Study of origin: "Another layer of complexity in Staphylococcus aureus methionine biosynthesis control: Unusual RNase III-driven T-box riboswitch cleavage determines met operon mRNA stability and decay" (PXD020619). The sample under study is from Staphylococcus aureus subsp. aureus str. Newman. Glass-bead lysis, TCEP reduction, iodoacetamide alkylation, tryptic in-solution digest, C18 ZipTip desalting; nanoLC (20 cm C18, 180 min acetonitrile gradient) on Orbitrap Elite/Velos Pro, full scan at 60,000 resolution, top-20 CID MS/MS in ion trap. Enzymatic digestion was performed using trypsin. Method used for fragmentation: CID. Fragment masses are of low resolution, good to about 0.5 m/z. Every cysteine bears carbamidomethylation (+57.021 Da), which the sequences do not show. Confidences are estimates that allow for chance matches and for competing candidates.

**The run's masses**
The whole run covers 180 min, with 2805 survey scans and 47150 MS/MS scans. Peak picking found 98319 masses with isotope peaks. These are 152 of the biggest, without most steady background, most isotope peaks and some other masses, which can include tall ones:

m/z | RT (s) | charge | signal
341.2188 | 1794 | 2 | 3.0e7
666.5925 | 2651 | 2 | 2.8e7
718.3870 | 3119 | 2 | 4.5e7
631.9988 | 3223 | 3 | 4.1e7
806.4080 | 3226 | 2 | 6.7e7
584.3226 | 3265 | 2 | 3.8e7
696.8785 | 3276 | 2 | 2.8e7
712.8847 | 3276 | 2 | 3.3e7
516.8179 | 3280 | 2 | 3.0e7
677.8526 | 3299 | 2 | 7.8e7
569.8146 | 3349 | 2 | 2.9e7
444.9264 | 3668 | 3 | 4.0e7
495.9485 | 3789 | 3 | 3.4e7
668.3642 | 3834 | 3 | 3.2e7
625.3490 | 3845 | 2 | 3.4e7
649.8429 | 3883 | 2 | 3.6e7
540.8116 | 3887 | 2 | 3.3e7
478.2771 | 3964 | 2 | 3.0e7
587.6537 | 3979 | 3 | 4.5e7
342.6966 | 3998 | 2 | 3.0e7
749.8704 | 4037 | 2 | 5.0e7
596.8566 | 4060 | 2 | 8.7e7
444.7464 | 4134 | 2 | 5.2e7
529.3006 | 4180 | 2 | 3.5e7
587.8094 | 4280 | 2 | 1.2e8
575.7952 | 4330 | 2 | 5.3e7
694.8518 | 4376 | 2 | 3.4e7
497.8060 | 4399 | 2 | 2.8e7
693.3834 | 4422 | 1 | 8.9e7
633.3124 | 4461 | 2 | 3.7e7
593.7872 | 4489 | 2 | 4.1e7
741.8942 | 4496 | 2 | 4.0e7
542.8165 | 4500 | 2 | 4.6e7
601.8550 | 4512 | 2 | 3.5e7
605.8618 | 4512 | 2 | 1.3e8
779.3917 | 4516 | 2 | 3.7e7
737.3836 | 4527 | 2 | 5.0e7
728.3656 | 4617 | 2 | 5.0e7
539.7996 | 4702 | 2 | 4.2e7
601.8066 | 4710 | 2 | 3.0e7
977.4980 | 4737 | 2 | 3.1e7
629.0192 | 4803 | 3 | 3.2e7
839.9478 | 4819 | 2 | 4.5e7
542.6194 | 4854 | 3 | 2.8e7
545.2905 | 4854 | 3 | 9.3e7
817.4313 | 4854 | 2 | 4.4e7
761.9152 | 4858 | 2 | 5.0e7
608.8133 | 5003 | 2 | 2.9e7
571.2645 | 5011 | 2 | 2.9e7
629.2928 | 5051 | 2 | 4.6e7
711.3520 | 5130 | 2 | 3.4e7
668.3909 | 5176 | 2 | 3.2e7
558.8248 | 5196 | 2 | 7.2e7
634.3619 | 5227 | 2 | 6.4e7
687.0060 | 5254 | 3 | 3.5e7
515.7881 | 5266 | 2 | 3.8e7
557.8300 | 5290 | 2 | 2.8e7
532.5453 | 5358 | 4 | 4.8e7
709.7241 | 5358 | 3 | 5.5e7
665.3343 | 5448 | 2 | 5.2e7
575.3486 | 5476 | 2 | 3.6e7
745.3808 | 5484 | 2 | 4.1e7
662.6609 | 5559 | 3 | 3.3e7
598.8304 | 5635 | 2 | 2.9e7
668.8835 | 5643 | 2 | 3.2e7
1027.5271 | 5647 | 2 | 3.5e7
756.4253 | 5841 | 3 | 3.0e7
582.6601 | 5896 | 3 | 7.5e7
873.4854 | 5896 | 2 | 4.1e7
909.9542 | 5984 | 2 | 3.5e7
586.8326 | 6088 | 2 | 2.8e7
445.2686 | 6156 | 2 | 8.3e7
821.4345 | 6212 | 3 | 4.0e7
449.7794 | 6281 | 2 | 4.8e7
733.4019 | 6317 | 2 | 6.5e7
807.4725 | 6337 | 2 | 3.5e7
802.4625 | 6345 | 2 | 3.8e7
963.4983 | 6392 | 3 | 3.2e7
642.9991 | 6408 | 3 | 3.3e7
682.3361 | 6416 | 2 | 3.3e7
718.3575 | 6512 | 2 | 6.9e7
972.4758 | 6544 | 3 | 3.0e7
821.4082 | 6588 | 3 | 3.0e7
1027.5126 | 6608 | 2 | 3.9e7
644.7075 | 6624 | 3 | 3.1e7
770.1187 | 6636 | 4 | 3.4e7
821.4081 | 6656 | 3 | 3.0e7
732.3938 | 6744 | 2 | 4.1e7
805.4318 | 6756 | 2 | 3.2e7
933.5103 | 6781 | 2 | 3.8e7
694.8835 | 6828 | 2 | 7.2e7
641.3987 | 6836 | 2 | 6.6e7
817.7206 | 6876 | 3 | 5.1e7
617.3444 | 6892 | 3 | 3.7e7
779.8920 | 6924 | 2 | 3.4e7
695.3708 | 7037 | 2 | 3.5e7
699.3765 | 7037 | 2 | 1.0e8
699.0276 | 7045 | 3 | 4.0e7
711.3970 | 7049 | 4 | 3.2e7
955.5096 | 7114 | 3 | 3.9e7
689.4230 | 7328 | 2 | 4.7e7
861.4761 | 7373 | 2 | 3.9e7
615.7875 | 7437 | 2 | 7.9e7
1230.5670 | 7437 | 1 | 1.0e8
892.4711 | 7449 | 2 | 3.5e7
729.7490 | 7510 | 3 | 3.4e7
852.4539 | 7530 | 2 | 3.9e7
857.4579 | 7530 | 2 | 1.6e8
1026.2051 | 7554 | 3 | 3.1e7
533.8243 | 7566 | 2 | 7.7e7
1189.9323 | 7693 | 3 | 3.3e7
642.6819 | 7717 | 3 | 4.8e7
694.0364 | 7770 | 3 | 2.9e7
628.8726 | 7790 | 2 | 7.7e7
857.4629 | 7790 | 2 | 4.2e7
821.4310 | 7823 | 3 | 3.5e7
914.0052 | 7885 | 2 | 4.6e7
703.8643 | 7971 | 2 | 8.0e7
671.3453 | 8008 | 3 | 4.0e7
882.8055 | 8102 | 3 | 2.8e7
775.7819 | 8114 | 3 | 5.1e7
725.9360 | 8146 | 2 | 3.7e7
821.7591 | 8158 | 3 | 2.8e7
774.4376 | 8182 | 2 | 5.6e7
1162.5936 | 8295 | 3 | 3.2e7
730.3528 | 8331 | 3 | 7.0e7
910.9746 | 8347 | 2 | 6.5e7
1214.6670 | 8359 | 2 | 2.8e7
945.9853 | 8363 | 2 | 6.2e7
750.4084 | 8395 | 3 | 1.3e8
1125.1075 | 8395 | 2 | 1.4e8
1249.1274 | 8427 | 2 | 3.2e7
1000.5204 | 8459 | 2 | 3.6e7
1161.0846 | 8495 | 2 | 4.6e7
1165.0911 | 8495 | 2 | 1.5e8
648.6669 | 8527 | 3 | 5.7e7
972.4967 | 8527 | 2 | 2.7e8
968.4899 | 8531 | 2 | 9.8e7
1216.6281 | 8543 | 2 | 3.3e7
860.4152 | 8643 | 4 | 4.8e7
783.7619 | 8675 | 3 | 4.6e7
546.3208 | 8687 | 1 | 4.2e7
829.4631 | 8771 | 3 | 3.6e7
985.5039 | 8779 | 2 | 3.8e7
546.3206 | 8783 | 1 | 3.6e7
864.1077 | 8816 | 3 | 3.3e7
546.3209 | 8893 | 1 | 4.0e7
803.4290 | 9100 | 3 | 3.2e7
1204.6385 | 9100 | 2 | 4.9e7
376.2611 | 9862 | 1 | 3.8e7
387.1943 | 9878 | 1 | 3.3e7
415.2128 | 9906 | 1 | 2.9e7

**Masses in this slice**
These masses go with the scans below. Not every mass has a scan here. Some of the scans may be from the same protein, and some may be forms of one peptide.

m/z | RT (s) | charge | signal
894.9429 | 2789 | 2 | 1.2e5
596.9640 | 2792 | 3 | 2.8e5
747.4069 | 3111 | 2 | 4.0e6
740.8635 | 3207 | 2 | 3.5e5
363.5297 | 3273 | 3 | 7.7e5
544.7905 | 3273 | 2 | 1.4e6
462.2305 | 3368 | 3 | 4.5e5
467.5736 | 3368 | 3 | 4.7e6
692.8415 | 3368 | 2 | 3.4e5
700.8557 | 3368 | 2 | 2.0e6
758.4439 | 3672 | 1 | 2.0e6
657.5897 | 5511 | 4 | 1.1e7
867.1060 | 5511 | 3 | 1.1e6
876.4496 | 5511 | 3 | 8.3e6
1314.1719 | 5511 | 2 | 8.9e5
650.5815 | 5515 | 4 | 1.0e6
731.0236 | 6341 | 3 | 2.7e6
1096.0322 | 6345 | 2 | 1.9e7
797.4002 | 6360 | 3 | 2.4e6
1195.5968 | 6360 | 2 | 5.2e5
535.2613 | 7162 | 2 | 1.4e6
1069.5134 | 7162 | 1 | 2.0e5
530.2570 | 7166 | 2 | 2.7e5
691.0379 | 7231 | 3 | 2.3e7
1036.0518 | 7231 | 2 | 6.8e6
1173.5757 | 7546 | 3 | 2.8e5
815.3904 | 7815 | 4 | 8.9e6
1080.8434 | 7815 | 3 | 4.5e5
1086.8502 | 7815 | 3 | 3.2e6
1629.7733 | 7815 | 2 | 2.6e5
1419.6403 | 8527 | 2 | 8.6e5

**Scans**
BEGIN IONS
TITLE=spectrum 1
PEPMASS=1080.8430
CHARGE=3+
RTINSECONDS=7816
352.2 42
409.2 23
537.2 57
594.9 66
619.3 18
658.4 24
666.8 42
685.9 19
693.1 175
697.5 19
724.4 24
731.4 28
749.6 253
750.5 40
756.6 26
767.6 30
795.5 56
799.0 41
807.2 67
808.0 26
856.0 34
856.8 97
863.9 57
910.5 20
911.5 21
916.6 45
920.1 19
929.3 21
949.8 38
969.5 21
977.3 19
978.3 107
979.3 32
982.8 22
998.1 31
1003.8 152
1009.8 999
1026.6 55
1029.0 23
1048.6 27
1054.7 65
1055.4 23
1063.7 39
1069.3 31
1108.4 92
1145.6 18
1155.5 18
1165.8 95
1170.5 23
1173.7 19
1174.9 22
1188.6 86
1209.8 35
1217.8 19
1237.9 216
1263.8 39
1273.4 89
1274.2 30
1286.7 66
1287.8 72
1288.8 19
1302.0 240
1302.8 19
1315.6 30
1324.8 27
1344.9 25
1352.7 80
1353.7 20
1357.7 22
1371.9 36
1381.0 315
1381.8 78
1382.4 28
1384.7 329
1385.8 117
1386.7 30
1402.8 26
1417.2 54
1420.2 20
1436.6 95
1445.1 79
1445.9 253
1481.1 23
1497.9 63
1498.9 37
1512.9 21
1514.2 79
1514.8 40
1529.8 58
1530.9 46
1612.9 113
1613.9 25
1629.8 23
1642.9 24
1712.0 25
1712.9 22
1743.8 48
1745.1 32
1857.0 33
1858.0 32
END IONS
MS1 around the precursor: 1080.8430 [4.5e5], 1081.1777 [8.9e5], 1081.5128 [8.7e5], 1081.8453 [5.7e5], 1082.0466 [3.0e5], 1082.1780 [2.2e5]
What it could be:
#1 TIHEGTGAGSDFLGWVDLPVDYDKEEFSR - 0.99
Source protein: Glucose-6-phosphate isomerase (pgi, A6QFH3)
Identified fragments: 409.2 y3 | 795.5 y6 | 910.5 y7 | 1188.6 y9 | 594.9 y9 2+ | 1384.7 y11 | 693.1 y11 2+ | 1497.9 y12 | 749.6 y12 2+ | 1612.9 y13 | 1712.0 y14 | 856.8 y14 2+ | 978.3 y16 2+ | 1108.4 y18 2+ | 1165.8 y19 2+ | 1237.9 y21 2+ | 1273.4 y22 2+ | 1302.0 y23 2+ | 1381.0 y25 2+ | 1009.8 y27 3+ | 352.2 b3 | 911.5 b10 | 1026.6 b11 | 1173.7 b12 | 1286.7 b13 | 1529.8 b15 | 1743.8 b17 | 1857.0 b18 | 929.3 b18 2+ | 1436.6 y26-H2O 2+ or y26-NH3 2+ | 1385.8 y11 isotope | 1498.9 y12 isotope | 1530.9 b15 isotope | 1613.9 y13 isotope | 1712.9 y14 isotope | 1858.0 b18 isotope

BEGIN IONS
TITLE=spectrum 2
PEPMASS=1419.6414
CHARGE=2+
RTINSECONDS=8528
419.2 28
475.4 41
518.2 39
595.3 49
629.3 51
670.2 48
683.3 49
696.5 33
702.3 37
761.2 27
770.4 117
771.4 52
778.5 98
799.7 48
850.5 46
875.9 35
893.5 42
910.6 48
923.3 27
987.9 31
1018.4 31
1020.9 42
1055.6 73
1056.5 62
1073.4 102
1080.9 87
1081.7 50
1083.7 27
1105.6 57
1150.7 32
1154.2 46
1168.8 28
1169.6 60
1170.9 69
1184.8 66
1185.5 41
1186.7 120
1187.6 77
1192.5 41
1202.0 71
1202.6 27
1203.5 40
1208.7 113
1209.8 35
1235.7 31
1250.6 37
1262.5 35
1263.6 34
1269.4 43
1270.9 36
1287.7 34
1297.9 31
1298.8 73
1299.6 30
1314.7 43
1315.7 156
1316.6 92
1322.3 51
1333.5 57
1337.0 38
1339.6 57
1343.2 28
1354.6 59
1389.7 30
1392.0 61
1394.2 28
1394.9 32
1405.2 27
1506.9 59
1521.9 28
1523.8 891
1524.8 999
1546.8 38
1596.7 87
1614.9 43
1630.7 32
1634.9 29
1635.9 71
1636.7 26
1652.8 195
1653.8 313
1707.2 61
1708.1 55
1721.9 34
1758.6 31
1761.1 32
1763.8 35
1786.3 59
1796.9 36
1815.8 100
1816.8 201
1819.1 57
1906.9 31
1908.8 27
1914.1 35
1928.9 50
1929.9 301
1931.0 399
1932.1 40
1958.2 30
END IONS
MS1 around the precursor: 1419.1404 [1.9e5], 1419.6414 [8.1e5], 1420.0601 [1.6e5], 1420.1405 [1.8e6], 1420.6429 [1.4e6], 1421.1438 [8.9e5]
What it could be:
#1 GYTTEMLINYEPSMQYFNEWWK[Label:13C(6)15N(2)] - 0.90
Source protein: Glucose-6-phosphate isomerase (pgi, A6QFH3)
Identified fragments: 770.4 y5 | 1080.9 y7 | 1208.7 y8 | 1339.6 y9 | 1523.8 y11 | 1652.8 y12 | 1815.8 y13 | 1929.9 y14 | 683.3 b6 | 1186.7 b10 | 1315.7 b11 | 1630.7 b14 | 1634.9 y12-H2O | 778.5 b7-H2O | 1169.6 b10-NH3 | 1298.8 b11-NH3 | 1287.7 a11 | 771.4 y5 isotope | 1081.7 y7 isotope | 1187.6 b10 isotope | 1209.8 y8 isotope | 1299.6 b11-NH3 isotope | 1316.6 b11 isotope | 1524.8 y11 isotope | 1931.0 y14 isotope

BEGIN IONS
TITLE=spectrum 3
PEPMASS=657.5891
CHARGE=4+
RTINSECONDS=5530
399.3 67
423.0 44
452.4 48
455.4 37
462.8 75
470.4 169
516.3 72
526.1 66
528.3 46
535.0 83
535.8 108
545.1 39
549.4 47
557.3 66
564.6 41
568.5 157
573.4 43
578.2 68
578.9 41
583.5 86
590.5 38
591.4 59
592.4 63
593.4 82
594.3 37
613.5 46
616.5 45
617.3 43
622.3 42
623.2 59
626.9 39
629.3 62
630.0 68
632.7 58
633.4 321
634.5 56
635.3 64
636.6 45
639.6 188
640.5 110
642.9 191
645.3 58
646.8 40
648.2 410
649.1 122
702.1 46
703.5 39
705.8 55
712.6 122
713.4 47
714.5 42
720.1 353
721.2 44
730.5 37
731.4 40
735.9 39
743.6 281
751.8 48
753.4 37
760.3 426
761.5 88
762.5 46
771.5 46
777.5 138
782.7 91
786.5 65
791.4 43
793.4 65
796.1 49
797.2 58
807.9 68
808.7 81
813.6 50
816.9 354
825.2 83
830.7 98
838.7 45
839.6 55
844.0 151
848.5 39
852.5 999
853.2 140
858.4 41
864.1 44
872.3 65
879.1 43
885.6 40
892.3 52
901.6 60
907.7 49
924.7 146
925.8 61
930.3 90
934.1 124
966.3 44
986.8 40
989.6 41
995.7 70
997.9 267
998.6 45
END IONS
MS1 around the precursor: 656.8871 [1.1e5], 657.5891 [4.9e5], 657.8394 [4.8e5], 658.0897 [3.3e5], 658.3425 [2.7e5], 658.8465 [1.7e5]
What it could be:
#1 AR[Label:13C(6)15N(4)]EELSSDK[Label:13C(6)15N(2)]LEENIAYQYATIR[Label:13C(6)15N(4)] - 0.99
Source protein: Glucose-6-phosphate isomerase (pgi, A6QFH3)
Identified fragments: 399.3 y3 | 470.4 y4 | 633.4 y5 | 924.7 y7 | 760.3 b13 2+ | 816.9 b14 2+ | 852.5 b15 2+ | 934.1 b16 2+ | 720.1 b18 3+ | 634.5 y5 isotope | 925.8 y7 isotope

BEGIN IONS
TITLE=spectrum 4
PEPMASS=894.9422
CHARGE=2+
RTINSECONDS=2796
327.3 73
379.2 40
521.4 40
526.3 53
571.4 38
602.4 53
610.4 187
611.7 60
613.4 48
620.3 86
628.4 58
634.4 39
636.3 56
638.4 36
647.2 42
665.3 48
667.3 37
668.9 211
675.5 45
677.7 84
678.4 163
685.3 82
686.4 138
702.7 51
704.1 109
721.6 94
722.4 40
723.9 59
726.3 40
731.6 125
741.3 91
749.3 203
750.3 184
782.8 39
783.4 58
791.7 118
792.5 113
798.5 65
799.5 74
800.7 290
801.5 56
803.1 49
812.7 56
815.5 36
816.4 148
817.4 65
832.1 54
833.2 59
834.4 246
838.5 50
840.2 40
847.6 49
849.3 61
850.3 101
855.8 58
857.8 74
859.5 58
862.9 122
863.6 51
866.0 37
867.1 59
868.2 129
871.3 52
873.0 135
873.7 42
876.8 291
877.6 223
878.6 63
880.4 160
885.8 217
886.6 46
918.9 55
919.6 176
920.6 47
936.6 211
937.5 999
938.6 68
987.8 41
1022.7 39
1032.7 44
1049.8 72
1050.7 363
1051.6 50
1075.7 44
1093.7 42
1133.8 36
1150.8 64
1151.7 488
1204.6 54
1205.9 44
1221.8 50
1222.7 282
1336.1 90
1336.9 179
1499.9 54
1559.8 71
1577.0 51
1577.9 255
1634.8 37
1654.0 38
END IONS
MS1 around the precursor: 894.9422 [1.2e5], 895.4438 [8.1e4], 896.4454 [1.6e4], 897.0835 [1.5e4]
What it could be:
#1 STTYNATIGMATNK[Label:13C(6)15N(2)]DGK[Label:13C(6)15N(2)] - 0.99
Source protein: Aspartate transaminase (NWMN_1871, A0A0H3K9C1)
Identified fragments: 327.3 y3 | 678.4 y6 | 880.4 y8 | 937.5 y9 | 1050.7 y10 | 1151.7 y11 | 1222.7 y12 | 1336.9 y13 | 668.9 y13 2+ | 1499.9 y14 | 638.4 b6 | 1577.9 b15 | 1634.8 b16 | 919.6 y9-H2O | 1032.7 y10-H2O | 1204.6 y12-H2O | 620.3 b6-H2O | 834.4 b8-H2O | 1559.8 b15-H2O | 610.4 a6 | 885.8 prec-H2O 2+ | 920.6 y9-H2O isotope | 938.6 y9 isotope | 1051.6 y10 isotope

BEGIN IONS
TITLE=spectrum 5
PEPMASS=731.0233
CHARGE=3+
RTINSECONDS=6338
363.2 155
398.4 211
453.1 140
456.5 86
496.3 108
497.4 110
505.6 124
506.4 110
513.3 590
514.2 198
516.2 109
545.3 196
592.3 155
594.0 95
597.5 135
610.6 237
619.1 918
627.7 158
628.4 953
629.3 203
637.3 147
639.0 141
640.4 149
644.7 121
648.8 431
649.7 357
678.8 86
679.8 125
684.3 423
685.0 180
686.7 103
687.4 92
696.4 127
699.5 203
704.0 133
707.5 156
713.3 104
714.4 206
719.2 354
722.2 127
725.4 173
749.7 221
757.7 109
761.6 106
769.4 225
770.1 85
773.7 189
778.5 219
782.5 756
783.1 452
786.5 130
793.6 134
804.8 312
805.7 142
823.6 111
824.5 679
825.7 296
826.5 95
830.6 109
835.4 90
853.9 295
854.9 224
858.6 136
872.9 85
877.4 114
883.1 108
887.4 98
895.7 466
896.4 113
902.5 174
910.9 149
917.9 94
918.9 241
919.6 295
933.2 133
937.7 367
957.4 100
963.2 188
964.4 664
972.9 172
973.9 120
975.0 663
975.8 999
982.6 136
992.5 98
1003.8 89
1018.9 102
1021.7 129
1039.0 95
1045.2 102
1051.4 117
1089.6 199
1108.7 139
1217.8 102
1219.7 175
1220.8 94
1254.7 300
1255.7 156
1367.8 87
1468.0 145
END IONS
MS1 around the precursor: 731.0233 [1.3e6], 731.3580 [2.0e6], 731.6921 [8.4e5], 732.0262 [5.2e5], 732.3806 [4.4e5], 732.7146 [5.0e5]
What it could be:
#1 QLATNEGYETFIVPDDVGGR[Label:13C(6)15N(4)] - 0.90
Source protein: Glucose-6-phosphate isomerase (pgi, A6QFH3)
Identified fragments: 398.4 y4 | 513.3 y5 | 628.4 y6 | 824.5 y8 | 937.7 y9 | 714.4 b7 | 877.4 b8 | 1254.7 b11 | 1367.8 b12 | 684.3 b12 2+ | 782.5 b14 2+ | 496.3 y5-NH3 | 707.5 y7-H2O | 919.6 y9-H2O | 640.4 b6-NH3 | 696.4 b7-H2O | 1089.6 b10-H2O | 619.1 b11-H2O 2+ | 975.8 y18 2+ or b18 2+ | 514.2 y5 isotope | 629.3 y6 isotope | 825.7 y8 isotope | 1255.7 b11 isotope

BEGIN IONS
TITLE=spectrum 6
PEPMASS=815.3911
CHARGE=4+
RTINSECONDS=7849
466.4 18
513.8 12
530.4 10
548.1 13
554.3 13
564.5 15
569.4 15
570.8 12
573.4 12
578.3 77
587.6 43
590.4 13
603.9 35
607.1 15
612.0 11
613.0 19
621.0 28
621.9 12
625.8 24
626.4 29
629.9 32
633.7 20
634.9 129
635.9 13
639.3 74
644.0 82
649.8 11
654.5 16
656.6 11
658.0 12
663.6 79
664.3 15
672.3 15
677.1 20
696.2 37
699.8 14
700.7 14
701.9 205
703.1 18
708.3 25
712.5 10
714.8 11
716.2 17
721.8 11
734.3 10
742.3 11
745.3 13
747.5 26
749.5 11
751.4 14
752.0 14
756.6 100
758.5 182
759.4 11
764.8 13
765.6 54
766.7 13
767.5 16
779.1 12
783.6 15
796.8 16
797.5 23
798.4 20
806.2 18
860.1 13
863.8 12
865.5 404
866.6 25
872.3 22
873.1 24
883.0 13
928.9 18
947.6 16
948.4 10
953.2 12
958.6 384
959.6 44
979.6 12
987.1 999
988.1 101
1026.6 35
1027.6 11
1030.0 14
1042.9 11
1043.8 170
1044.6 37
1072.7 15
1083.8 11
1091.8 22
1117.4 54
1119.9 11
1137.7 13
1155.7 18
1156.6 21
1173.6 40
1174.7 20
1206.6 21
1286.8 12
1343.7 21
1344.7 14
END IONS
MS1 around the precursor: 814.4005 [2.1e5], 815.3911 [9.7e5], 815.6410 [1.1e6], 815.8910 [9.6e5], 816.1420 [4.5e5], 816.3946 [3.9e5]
Against scan 1, this peptide measures about 18.03 Da heavier. The peaks in common include that scan's b11 and b12. Moved by the same mass, divided by the ion's charge: scan 1's y9 to 1206.6, y9 2+ to 603.9, y11 2+ to 701.9, y12 2+ to 758.5, y14 2+ to 865.5.
What it could be:
#1 TIHEGTGAGSDFLGWVDLPVDYDK[Label:13C(6)15N(2)]EEFSR[Label:13C(6)15N(4)] - 0.99
Source protein: Glucose-6-phosphate isomerase (pgi, A6QFH3)
Identified fragments: 1206.6 y9 | 603.9 y9 2+ | 701.9 y11 2+ | 758.5 y12 2+ | 865.5 y14 2+ | 958.6 y15 2+ | 987.1 y16 2+ | 1043.8 y17 2+ | 1117.4 y18 2+ | 639.3 b6 | 1026.6 b11 | 1173.6 b12 | 644.0 b13 2+ | 1343.7 b14 | 765.6 b15 2+ | 634.9 b13-H2O 2+ | 756.6 b15-H2O 2+ | 1027.6 b11 isotope | 1344.7 b14 isotope

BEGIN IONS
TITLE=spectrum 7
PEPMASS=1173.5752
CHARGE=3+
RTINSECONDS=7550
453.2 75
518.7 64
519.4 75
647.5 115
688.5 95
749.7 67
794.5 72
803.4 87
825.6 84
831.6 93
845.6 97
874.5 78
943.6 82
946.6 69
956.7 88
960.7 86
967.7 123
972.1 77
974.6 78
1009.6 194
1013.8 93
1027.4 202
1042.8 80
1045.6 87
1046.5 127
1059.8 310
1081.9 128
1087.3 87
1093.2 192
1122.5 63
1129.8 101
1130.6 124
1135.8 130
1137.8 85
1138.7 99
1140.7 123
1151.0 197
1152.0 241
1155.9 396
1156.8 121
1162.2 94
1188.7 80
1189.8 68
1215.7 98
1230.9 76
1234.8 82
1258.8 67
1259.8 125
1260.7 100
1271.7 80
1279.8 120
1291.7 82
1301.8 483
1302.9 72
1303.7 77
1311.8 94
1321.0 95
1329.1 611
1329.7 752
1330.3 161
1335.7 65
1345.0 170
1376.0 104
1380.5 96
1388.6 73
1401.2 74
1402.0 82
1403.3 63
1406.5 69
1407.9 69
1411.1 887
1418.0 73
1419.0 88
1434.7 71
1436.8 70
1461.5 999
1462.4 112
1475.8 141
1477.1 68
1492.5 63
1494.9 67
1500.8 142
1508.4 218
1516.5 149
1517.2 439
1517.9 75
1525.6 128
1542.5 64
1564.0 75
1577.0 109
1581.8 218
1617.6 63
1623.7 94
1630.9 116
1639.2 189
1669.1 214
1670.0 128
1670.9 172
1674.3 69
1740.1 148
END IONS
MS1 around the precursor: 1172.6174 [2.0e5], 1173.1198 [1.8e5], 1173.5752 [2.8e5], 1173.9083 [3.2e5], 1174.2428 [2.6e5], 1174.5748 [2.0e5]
What it could be:
#1 NGANLQTYPIFDK[Label:13C(6)15N(2)]DGHYTTDSLVEALQSYNK[Label:13C(6)15N(2)] - 0.99
Source protein: Aspartate transaminase (NWMN_1871, A0A0H3K9C1)
Identified fragments: 519.4 y4 | 647.5 y5 | 831.6 y7 | 960.7 y8 | 1059.8 y9 | 1259.8 y11 | 1475.8 y13 | 1577.0 y14 | 1740.1 y15 | 967.7 y17 2+ | 1151.0 y20 2+ | 1329.1 y23 2+ | 1411.1 y24 2+ | 1461.5 y25 2+ | 1525.6 y26 2+ | 1639.2 y28 2+ | 972.1 b17 2+ | 1130.6 b20 2+ | 1230.9 b22 2+ | 1345.0 b24 2+ | 1380.5 b25 2+ | 1436.8 b26 2+ | 1500.8 b27 2+ | 943.6 y8-NH3 | 845.6 b8-NH3 | 1013.8 b18-H2O 2+ | 1093.2 y19 2+ or y28 3+ | 1260.7 y11 isotope

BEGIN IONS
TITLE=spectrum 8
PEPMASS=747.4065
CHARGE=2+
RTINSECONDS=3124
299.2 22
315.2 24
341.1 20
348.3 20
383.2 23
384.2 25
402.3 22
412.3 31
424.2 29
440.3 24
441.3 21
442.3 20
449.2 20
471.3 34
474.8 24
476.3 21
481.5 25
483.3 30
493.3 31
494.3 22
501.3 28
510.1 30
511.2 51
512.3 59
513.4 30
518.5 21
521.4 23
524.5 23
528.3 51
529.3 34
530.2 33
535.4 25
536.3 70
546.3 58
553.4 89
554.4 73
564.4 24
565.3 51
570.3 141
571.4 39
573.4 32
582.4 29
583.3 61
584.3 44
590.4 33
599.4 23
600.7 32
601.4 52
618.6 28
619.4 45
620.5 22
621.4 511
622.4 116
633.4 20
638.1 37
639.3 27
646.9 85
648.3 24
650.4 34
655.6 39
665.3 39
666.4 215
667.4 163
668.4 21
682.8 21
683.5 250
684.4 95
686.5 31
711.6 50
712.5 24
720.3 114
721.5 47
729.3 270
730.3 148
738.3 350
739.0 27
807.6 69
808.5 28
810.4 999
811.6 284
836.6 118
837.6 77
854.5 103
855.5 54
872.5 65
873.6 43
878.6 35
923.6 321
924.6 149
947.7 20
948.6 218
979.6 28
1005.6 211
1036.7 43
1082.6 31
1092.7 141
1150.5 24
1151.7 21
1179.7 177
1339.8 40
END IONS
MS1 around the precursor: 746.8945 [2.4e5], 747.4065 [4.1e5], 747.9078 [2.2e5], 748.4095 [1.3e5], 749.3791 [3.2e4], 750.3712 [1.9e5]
What it could be:
#1 SNISSGPLPTQSAVK[Label:13C(6)15N(2)] - 0.99
Source protein: Aspartate transaminase (NWMN_1871, A0A0H3K9C1)
Identified fragments: 412.3 y4 | 948.6 y9 | 1005.6 y10 | 1092.7 y11 | 1179.7 y12 | 646.9 y13 2+ | 315.2 b3 | 402.3 b4 | 546.3 b6 | 1082.6 b11 | 1339.8 b14 | 384.2 b4-H2O | 471.3 b5-H2O | 528.3 b6-H2O

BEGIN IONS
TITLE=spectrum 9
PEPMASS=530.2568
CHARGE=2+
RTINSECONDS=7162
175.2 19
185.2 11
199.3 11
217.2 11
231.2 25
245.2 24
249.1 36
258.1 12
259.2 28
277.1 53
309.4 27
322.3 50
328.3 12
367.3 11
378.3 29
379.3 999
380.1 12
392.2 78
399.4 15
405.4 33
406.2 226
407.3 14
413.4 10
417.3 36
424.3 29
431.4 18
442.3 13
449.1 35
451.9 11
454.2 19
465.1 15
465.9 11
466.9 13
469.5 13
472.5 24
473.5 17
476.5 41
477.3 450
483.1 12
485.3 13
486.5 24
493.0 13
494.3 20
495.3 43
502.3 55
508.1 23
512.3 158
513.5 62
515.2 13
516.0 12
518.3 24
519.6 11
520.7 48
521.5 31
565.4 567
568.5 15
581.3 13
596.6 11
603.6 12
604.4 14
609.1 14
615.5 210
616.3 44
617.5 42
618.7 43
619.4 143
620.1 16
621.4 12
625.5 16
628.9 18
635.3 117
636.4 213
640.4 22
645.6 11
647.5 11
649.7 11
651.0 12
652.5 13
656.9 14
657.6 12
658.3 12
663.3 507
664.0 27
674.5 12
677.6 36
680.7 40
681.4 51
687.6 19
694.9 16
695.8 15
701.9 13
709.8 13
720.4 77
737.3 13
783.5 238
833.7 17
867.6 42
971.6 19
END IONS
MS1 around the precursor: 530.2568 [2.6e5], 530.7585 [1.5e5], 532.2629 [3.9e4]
What it could be:
#1 EFFAWGFR - 0.99
Source protein: Aspartate transaminase (NWMN_1871, A0A0H3K9C1)
Identified fragments: 322.3 y2 | 379.3 y3 | 565.4 y4 | 636.4 y5 | 783.5 y6 | 392.2 y6 2+ | 277.1 b2 | 424.3 b3 | 495.3 b4 | 681.4 b5 | 619.4 y5-NH3 | 259.2 b2-H2O | 406.2 b3-H2O | 477.3 b4-H2O | 720.4 b6-H2O | 867.6 b7-H2O | 249.1 a2 | 521.5 prec-H2O 2+ | 380.1 y3 isotope | 407.3 b3-H2O isotope

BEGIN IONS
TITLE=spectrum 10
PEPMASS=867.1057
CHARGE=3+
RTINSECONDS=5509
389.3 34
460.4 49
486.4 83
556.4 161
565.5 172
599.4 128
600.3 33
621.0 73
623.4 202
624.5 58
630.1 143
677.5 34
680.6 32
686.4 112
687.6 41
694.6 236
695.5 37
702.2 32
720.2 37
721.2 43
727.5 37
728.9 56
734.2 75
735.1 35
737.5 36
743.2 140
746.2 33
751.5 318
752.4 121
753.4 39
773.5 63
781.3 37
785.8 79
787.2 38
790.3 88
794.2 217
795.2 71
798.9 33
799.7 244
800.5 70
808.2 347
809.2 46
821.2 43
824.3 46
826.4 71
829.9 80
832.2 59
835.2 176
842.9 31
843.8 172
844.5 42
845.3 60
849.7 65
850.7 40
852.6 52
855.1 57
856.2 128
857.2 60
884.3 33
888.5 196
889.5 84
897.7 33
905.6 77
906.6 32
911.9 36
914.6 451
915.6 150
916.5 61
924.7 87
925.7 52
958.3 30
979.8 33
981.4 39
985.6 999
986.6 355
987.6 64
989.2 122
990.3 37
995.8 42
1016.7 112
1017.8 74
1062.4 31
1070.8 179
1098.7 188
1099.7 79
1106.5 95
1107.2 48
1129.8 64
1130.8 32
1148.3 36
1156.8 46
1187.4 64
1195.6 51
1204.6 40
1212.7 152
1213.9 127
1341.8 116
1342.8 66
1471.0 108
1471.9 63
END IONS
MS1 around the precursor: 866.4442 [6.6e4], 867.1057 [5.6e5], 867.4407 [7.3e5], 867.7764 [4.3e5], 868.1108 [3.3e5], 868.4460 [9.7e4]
What it could be:
#1 AREELSSDKLEENIAYQYATIR - 0.99
Source protein: Glucose-6-phosphate isomerase (pgi, A6QFH3)
Identified fragments: 389.3 y3 | 460.4 y4 | 623.4 y5 | 751.5 y6 | 914.6 y7 | 985.6 y8 | 1098.7 y9 | 1212.7 y10 | 1341.8 y11 | 1471.0 y12 | 486.4 b4 | 599.4 b5 | 686.4 b6 | 773.5 b7 | 888.5 b8 | 1016.7 b9 | 1129.8 b10 | 565.5 b10 2+ | 630.1 b11 2+ | 694.6 b12 2+ | 808.2 b14 2+ | 989.2 b17 2+ | 1070.8 b18 2+ | 1106.5 b19 2+ | 1156.8 b20 2+ | 843.8 b15 2+ or y21 3+ | 600.3 b5 isotope | 624.5 y5 isotope | 687.6 b6 isotope | 752.4 y6 isotope | 889.5 b8 isotope | 915.6 y7 isotope | 986.6 y8 isotope | 1017.8 b9 isotope | 1099.7 y9 isotope | 1130.8 b10 isotope | 1213.9 y10 isotope | 1342.8 y11 isotope | 1471.9 y12 isotope

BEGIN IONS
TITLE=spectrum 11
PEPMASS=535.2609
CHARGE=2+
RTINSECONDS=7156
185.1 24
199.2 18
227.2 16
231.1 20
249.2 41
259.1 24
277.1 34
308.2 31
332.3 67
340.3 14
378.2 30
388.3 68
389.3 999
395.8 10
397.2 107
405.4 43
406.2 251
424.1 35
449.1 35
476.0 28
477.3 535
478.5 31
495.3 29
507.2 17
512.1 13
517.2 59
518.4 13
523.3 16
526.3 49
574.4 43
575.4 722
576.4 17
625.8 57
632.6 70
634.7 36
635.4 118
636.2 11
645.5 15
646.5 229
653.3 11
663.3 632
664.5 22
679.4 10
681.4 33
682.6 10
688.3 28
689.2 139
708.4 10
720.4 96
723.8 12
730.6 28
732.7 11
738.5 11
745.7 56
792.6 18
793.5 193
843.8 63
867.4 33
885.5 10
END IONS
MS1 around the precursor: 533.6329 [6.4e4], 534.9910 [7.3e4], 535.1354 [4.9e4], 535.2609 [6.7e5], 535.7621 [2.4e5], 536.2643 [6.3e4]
Relative to scan 9, this peptide measures about 10.01 Da heavier. The peaks in common include that scan's b2, b3, b4 and b5. Moved by the same mass: that scan's y2 to 332.3, y3 to 389.3, y4 to 575.4, y5 to 646.5, y6 to 793.5.
What it could be:
#1 EFFAWGFR[Label:13C(6)15N(4)] - 0.99
Source protein: Aspartate transaminase (NWMN_1871, A0A0H3K9C1)
Identified fragments: 185.1 y1 | 332.3 y2 | 389.3 y3 | 575.4 y4 | 646.5 y5 | 793.5 y6 | 397.2 y6 2+ | 277.1 b2 | 424.1 b3 | 495.3 b4 | 681.4 b5 | 259.1 b2-H2O | 406.2 b3-H2O | 477.3 b4-H2O | 663.3 b5-H2O | 720.4 b6-H2O | 867.4 b7-H2O | 249.2 a2 | 526.3 prec-H2O 2+ | 576.4 y4 isotope

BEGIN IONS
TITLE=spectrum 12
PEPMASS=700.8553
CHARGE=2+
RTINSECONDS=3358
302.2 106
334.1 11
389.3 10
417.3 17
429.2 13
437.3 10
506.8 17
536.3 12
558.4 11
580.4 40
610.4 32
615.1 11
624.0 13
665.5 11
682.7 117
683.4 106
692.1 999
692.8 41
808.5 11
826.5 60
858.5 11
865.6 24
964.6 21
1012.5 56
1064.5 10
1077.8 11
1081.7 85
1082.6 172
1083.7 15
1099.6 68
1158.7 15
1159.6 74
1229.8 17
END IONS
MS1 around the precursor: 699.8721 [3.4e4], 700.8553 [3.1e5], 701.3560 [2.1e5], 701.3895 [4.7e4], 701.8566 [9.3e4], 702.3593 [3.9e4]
What it could be:
#1 QLFGESEGK[Label:13C(6)15N(2)]DFK[Label:13C(6)15N(2)] - 0.99
Source protein: Glucose-6-phosphate isomerase (pgi, A6QFH3)
Identified fragments: 302.2 y2 | 417.3 y3 | 610.4 y5 | 826.5 y7 | 1012.5 y9 | 1159.6 y10 | 580.4 y10 2+ | 389.3 b3 | 1099.6 b10 | 808.5 y7-H2O | 1081.7 b10-H2O | 1082.6 b10-NH3 | 692.1 prec-H2O 2+ | 1083.7 b10-NH3 isotope

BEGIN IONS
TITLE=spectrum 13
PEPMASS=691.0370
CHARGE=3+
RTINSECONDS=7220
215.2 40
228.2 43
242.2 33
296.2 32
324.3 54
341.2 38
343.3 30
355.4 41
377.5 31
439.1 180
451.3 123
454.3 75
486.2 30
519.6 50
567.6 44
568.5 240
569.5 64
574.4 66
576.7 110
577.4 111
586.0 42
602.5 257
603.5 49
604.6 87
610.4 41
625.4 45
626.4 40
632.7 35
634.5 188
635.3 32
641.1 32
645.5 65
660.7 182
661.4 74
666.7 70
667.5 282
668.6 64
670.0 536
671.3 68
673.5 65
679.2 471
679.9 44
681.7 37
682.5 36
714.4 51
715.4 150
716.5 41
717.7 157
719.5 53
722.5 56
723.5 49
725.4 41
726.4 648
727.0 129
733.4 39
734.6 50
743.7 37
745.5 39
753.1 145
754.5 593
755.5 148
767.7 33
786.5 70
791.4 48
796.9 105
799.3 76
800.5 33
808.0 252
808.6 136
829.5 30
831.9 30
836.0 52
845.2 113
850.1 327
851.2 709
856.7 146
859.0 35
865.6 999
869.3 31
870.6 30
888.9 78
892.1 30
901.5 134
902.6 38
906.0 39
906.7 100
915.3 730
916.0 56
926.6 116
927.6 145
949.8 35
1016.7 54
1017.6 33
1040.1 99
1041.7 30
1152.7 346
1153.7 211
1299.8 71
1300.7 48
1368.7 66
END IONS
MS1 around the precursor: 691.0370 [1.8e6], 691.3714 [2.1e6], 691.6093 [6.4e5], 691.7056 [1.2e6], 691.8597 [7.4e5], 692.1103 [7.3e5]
What it could be:
#1 ELVDYLADK[Label:13C(6)15N(2)]DFSVNVISK[Label:13C(6)15N(2)] - 0.99
Source protein: Glucose-6-phosphate isomerase (pgi, A6QFH3)
Identified fragments: 242.2 y2 | 355.4 y3 | 454.3 y4 | 568.5 y5 | 667.5 y6 | 754.5 y7 | 451.3 y8 2+ | 1016.7 y9 | 1152.7 y10 | 634.5 y11 2+ | 670.0 y12 2+ | 726.4 y13 2+ | 808.0 y14 2+ | 865.6 y15 2+ | 915.3 y16 2+ | 733.4 b6 | 586.0 b10 2+ | 859.0 b15 2+ | 717.7 y13-H2O 2+ | 856.7 y15-H2O 2+ | 324.3 b3-H2O | 715.4 b6-H2O | 786.5 b7-H2O | 850.1 b15-H2O 2+ | 215.2 a2 | 901.5 y8 or b8-H2O | 906.7 b16-H2O 2+ or y16-NH3 2+ | 569.5 y5 isotope | 668.6 y6 isotope | 716.5 b6-H2O isotope | 755.5 y7 isotope | 1017.6 y9 isotope | 1153.7 y10 isotope

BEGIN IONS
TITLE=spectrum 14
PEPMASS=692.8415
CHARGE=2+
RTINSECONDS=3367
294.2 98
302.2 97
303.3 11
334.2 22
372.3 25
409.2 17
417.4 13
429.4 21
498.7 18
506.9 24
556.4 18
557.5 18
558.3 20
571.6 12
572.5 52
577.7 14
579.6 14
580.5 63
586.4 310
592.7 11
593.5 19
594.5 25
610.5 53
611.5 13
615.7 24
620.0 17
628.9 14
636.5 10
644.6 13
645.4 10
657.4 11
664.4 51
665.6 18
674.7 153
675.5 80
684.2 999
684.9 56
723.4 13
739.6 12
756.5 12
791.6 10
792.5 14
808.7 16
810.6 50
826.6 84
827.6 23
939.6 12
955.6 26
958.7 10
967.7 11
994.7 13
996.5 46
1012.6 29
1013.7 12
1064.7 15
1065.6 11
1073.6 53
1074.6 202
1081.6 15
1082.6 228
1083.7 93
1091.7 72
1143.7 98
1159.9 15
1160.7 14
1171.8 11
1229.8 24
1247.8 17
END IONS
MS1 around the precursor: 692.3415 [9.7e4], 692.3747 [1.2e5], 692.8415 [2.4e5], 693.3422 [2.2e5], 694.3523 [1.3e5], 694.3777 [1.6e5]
Relative to scan 12, this peptide measures about 16.03 Da lighter. Moved by the same mass, divided by the ion's charge: that scan's y5 to 594.5, y7 to 810.6, y9 to 996.5, y10 to 1143.7, y10 2+ to 572.5.
What it could be:
#1 QLFGESEGKDFK - 0.99
Source protein: Glucose-6-phosphate isomerase (pgi, A6QFH3)
Identified fragments: 294.2 y2 | 594.5 y5 | 810.6 y7 | 996.5 y9 | 1143.7 y10 | 572.5 y10 2+ | 1091.7 b10 | 372.3 b3-NH3 | 429.4 b4-NH3 | 1073.6 b10-H2O | 1074.6 b10-NH3 | 684.2 prec-H2O 2+

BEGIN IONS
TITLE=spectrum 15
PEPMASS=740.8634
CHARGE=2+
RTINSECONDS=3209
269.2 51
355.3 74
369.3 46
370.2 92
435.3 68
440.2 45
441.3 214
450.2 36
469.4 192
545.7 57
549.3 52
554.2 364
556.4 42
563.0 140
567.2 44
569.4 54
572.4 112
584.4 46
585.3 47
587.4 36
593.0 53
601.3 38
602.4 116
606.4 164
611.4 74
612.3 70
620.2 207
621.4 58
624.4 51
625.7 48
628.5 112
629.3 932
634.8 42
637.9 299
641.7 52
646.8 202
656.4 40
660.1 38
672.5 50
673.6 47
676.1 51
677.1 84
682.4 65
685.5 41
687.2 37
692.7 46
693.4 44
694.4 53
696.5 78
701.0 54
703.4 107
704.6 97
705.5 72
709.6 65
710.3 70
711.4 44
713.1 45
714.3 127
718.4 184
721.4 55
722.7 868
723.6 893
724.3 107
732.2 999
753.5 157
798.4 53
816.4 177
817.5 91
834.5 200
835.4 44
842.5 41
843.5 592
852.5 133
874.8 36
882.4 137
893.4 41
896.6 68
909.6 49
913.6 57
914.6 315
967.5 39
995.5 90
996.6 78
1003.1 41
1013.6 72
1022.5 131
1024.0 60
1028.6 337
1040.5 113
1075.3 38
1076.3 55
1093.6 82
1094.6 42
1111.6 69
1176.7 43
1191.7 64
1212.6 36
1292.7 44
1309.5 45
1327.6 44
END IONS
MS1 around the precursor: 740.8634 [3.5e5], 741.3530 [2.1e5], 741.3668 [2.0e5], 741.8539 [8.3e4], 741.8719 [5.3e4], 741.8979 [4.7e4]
Compared with scan 4, this peptide measures about 308.16 Da lighter. Shifted by that mass: scan 4's y6 to 370.2 (y3 here), y8 to 572.4 (y5 here), y9 to 629.3 (y6 here), y11 to 843.5 (y8 here), y12 to 914.6 (y9 here).
What it could be:
#1 STTYNATIGMATNK[Label:13C(6)15N(2)] - 0.99
Source protein: Aspartate transaminase (NWMN_1871, A0A0H3K9C1)
Identified fragments: 269.2 y2 | 370.2 y3 | 441.3 y4 | 572.4 y5 | 629.3 y6 | 843.5 y8 | 914.6 y9 | 1028.6 y10 | 1191.7 y11 | 1292.7 y12 | 646.8 y12 2+ | 567.2 b5 | 852.5 b8 | 909.6 b9 | 1040.5 b10 | 1111.6 b11 | 1212.6 b12 | 611.4 y6-H2O | 724.3 y7-H2O | 896.6 y9-H2O | 637.9 y12-H2O 2+ | 435.3 b4-H2O | 549.3 b5-H2O | 620.2 b6-H2O | 721.4 b7-H2O | 834.5 b8-H2O | 1022.5 b10-H2O | 1093.6 b11-H2O | 732.2 prec-H2O 2+

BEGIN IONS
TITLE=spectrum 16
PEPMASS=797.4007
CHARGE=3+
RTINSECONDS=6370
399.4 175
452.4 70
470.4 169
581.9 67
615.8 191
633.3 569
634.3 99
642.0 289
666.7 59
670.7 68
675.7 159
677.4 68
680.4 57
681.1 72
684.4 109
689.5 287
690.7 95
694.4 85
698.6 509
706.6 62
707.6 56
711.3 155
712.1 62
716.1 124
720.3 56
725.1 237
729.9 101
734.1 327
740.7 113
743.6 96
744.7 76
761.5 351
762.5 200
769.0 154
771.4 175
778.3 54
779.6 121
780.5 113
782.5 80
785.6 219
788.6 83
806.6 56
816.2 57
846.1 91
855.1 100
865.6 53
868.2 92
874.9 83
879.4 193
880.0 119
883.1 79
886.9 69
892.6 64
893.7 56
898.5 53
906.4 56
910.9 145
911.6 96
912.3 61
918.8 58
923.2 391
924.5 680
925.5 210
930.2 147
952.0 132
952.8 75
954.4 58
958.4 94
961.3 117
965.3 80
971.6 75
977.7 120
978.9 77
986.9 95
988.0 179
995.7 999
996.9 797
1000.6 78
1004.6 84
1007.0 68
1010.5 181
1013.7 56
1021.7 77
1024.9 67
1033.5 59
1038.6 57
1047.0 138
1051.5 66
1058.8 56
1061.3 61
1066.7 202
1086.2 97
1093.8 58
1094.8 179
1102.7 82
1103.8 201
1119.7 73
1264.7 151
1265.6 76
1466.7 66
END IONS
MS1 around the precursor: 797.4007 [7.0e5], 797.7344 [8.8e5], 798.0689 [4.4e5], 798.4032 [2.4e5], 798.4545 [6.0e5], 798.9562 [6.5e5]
Relative to scan 3, this peptide measures about 237.15 Da lighter. Recurring here: scan 3's y3, y4, y5 and y7. Moved by the same mass, divided by the ion's charge: that scan's b13 2+ to 642.0 (b11 2+ here), b14 2+ to 698.6 (b12 2+ here), b15 2+ to 734.1 (b13 2+ here).
What it could be:
#1 EELSSDK[Label:13C(6)15N(2)]LEENIAYQYATIR[Label:13C(6)15N(4)] - 0.99
Source protein: Glucose-6-phosphate isomerase (pgi, A6QFH3)
Identified fragments: 399.4 y3 | 470.4 y4 | 633.3 y5 | 761.5 y6 | 924.5 y7 | 995.7 y8 | 865.6 y14 2+ | 923.2 y15 2+ | 1066.7 y18 2+ | 642.0 b11 2+ | 698.6 b12 2+ | 1466.7 b13 | 734.1 b13 2+ | 879.4 b15 2+ | 961.3 b16 2+ | 1047.0 b18 2+ | 1103.8 b19 2+ | 452.4 y4-H2O | 788.6 y13-H2O 2+ | 892.6 b8-H2O | 1264.7 b11-H2O | 689.5 b12-H2O 2+ | 725.1 b13-H2O 2+ | 952.0 b16-H2O 2+ | 1094.8 b19-H2O 2+ | 634.3 y5 isotope | 762.5 y6 isotope | 925.5 y7 isotope | 996.9 y8 isotope | 1265.6 b11-H2O isotope

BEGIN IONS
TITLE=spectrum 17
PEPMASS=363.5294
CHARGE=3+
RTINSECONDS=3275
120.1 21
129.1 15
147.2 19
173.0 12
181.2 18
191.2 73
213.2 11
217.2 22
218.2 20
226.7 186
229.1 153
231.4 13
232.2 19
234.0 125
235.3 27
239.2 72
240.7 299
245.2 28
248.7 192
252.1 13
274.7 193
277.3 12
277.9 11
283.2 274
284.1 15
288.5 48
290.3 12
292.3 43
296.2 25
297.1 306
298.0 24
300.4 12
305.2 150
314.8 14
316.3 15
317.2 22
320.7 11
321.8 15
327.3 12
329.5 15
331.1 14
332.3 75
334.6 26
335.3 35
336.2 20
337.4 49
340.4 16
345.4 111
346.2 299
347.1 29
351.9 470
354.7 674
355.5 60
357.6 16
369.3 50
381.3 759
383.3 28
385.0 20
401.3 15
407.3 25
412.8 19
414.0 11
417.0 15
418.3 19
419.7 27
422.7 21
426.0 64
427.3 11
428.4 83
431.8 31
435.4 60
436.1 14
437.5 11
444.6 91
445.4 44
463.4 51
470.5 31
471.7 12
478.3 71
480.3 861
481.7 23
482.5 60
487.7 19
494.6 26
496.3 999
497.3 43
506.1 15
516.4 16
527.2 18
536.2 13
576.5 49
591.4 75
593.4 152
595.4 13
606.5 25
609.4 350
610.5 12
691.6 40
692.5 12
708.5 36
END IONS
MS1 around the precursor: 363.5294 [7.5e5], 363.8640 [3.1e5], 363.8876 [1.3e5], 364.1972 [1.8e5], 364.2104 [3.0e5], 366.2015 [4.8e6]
What it could be:
#1 THIQLDFSK - 0.99
Source protein: Glucose-6-phosphate isomerase (pgi, A6QFH3)
Identified fragments: 381.3 y3 | 496.3 y4 | 248.7 y4 2+ | 609.4 y5 | 305.2 y5 2+ | 369.3 y6 2+ | 239.2 b2 | 480.3 b4 | 240.7 b4 2+ | 593.4 b5 | 297.1 b5 2+ | 708.5 b6 | 354.7 b6 2+ | 428.4 b7 2+ | 217.2 y2-NH3 | 497.3 y4 isotope | 610.5 y5 isotope

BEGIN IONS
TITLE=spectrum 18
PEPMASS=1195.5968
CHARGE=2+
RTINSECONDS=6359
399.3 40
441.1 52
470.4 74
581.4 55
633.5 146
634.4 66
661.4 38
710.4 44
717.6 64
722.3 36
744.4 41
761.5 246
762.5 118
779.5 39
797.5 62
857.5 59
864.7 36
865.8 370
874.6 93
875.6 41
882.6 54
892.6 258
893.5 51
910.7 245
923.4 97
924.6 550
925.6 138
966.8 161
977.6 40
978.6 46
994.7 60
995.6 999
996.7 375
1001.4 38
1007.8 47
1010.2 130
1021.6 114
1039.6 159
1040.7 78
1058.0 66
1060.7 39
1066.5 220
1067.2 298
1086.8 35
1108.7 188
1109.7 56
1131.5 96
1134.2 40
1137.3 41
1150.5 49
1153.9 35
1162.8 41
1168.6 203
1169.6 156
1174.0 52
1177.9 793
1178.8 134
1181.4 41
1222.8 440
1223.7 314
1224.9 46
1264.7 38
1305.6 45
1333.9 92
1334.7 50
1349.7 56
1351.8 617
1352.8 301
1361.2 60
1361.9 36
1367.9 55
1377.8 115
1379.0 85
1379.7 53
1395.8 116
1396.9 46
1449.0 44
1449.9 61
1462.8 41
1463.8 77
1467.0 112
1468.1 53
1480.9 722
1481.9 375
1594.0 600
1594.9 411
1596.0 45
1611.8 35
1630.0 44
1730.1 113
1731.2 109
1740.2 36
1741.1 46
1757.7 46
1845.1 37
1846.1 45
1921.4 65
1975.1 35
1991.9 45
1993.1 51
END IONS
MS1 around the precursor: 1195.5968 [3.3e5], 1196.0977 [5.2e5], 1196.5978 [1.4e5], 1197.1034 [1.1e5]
The same neutral mass as scan 16, in a different charge state and at about the same time. Shared peaks include scan 16's y4, y5, y6, y7, y8, y14 2+, y15 2+ and y18 2+.
What it could be:
#1 EELSSDK[Label:13C(6)15N(2)]LEENIAYQYATIR[Label:13C(6)15N(4)] - 0.99
Source protein: Glucose-6-phosphate isomerase (pgi, A6QFH3)
Identified fragments: 399.3 y3 | 470.4 y4 | 633.5 y5 | 761.5 y6 | 924.6 y7 | 995.6 y8 | 1108.7 y9 | 1222.8 y10 | 1351.8 y11 | 1480.9 y12 | 1594.0 y13 | 1730.1 y14 | 865.8 y14 2+ | 1845.1 y15 | 923.4 y15 2+ | 966.8 y16 2+ | 1010.2 y17 2+ | 1066.5 y18 2+ | 1131.5 y19 2+ | 661.4 b6 | 797.5 b7 | 910.7 b8 | 1039.6 b9 | 1168.6 b10 | 1395.8 b12 | 1467.0 b13 | 1630.0 b14 | 1991.9 b17 | 977.6 y8-H2O | 978.6 y8-NH3 | 1333.9 y11-H2O | 1462.8 y12-H2O | 1463.8 y12-NH3 | 779.5 b7-H2O | 892.6 b8-H2O | 1021.6 b9-H2O | 1264.7 b11-H2O | 1377.8 b12-H2O | 1449.9 b13-NH3 | 1975.1 b17-NH3 | 882.6 a8 | 634.4 y5 isotope | 762.5 y6 isotope | 925.6 y7 isotope | 996.7 y8 isotope | 1040.7 b9 isotope | 1109.7 y9 isotope | 1169.6 b10 isotope | 1223.7 y10 isotope | 1352.8 y11 isotope | 1379.0 b12-H2O isotope | 1396.9 b12 isotope | 1468.1 b13 isotope | 1481.9 y12 isotope | 1594.9 y13 isotope | 1731.2 y14 isotope | 1846.1 y15 isotope | 1993.1 b17 isotope

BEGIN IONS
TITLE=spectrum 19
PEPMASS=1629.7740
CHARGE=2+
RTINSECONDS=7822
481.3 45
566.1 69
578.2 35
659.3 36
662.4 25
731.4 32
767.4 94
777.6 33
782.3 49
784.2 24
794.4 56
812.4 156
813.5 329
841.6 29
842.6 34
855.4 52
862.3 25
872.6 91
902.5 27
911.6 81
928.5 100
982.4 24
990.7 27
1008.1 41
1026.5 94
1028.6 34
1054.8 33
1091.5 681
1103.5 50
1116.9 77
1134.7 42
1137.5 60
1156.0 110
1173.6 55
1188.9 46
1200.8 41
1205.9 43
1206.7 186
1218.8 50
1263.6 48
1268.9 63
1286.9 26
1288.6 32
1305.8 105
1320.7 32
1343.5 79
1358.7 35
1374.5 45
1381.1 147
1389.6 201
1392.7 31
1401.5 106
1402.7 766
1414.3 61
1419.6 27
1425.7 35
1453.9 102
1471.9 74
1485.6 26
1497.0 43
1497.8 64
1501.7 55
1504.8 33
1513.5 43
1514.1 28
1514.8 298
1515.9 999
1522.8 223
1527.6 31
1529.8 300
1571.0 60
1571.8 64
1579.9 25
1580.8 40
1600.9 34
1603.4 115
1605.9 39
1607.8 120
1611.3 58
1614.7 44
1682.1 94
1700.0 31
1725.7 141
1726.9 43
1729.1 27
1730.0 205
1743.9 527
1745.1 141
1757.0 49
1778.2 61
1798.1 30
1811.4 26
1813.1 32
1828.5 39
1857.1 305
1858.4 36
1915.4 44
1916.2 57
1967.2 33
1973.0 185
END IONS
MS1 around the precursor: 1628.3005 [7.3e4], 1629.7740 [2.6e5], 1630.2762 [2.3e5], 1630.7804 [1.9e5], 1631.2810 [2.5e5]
The same neutral mass as scan 6, in a different charge state and at about the same time. Recurring here: that scan's b11, b12 and y9.
What it could be:
#1 TIHEGTGAGSDFLGWVDLPVDYDK[Label:13C(6)15N(2)]EEFSR[Label:13C(6)15N(4)] - 0.99
Source protein: Glucose-6-phosphate isomerase (pgi, A6QFH3)
Identified fragments: 813.5 y6 | 928.5 y7 | 1091.5 y8 | 1206.7 y9 | 1305.8 y10 | 1402.7 y11 | 1515.9 y12 | 1730.0 y14 | 1916.2 y15 | 1973.0 y16 | 1389.6 y25 2+ | 1522.8 y27 2+ | 481.3 b4 | 767.4 b8 | 911.6 b10 | 1026.5 b11 | 1173.6 b12 | 1529.8 b15 | 1743.9 b17 | 872.6 b17 2+ | 1857.1 b18 | 659.3 y5-H2O | 1288.6 y10-NH3 | 1497.8 y12-H2O | 1600.9 a16 | 1745.1 b17 isotope

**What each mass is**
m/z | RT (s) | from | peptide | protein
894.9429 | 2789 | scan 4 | STTYNATIGMATNK[Label:13C(6)15N(2)]DGK[Label:13C(6)15N(2)] | Aspartate transaminase (A0A0H3K9C1)
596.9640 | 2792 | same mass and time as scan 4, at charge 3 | STTYNATIGMATNK[Label:13C(6)15N(2)]DGK[Label:13C(6)15N(2)] | Aspartate transaminase (A0A0H3K9C1)
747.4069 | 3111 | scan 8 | SNISSGPLPTQSAVK[Label:13C(6)15N(2)] | Aspartate transaminase (A0A0H3K9C1)
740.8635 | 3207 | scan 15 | STTYNATIGMATNK[Label:13C(6)15N(2)] | Aspartate transaminase (A0A0H3K9C1)
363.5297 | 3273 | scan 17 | THIQLDFSK | pgi
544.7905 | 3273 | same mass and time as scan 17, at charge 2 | THIQLDFSK | pgi
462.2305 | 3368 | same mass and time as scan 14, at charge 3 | QLFGESEGKDFK | pgi
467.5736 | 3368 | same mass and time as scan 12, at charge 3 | QLFGESEGK[Label:13C(6)15N(2)]DFK[Label:13C(6)15N(2)] | pgi
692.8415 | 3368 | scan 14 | QLFGESEGKDFK | pgi
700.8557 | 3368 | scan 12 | QLFGESEGK[Label:13C(6)15N(2)]DFK[Label:13C(6)15N(2)] | pgi
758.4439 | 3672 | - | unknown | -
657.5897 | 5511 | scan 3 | AR[Label:13C(6)15N(4)]EELSSDK[Label:13C(6)15N(2)]LEENIAYQYATIR[Label:13C(6)15N(4)] | pgi
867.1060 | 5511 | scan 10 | AREELSSDKLEENIAYQYATIR | pgi
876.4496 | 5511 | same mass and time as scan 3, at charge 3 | AR[Label:13C(6)15N(4)]EELSSDK[Label:13C(6)15N(2)]LEENIAYQYATIR[Label:13C(6)15N(4)] | pgi
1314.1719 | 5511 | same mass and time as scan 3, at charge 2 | AR[Label:13C(6)15N(4)]EELSSDK[Label:13C(6)15N(2)]LEENIAYQYATIR[Label:13C(6)15N(4)] | pgi
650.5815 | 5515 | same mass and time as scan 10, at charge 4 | AREELSSDKLEENIAYQYATIR | pgi
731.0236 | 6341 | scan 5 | QLATNEGYETFIVPDDVGGR[Label:13C(6)15N(4)] | pgi
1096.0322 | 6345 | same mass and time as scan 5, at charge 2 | QLATNEGYETFIVPDDVGGR[Label:13C(6)15N(4)] | pgi
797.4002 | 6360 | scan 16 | EELSSDK[Label:13C(6)15N(2)]LEENIAYQYATIR[Label:13C(6)15N(4)] | pgi
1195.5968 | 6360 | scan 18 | EELSSDK[Label:13C(6)15N(2)]LEENIAYQYATIR[Label:13C(6)15N(4)] | pgi
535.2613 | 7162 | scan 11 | EFFAWGFR[Label:13C(6)15N(4)] | Aspartate transaminase (A0A0H3K9C1)
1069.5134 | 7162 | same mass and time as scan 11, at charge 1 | EFFAWGFR[Label:13C(6)15N(4)] | Aspartate transaminase (A0A0H3K9C1)
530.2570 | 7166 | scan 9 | EFFAWGFR | Aspartate transaminase (A0A0H3K9C1)
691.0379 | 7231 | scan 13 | ELVDYLADK[Label:13C(6)15N(2)]DFSVNVISK[Label:13C(6)15N(2)] | pgi
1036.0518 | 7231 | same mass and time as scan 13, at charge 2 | ELVDYLADK[Label:13C(6)15N(2)]DFSVNVISK[Label:13C(6)15N(2)] | pgi
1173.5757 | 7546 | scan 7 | NGANLQTYPIFDK[Label:13C(6)15N(2)]DGHYTTDSLVEALQSYNK[Label:13C(6)15N(2)] | Aspartate transaminase (A0A0H3K9C1)
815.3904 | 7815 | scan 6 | TIHEGTGAGSDFLGWVDLPVDYDK[Label:13C(6)15N(2)]EEFSR[Label:13C(6)15N(4)] | pgi
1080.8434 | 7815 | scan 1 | TIHEGTGAGSDFLGWVDLPVDYDKEEFSR | pgi
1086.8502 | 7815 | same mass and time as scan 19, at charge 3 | TIHEGTGAGSDFLGWVDLPVDYDK[Label:13C(6)15N(2)]EEFSR[Label:13C(6)15N(4)] | pgi
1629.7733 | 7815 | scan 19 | TIHEGTGAGSDFLGWVDLPVDYDK[Label:13C(6)15N(2)]EEFSR[Label:13C(6)15N(4)] | pgi
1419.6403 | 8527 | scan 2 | GYTTEMLINYEPSMQYFNEWWK[Label:13C(6)15N(2)] | pgi

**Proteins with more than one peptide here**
- Scans 1, 2, 3, 5, 6, 10, 12, 13, 14, 16, 17, 18 and 19: 8 peptides of Glucose-6-phosphate isomerase (pgi, A6QFH3). These scans cover residues 2-10, 33-61, 122-139, 183-202, 231-252 and 259-292 of its 443 residues.
- Scans 4, 7, 8, 9, 11 and 15: 5 peptides of Aspartate transaminase (NWMN_1871, A0A0H3K9C1). These scans cover residues 45-61, 156-186, 270-277 and 304-318 of its 428 residues.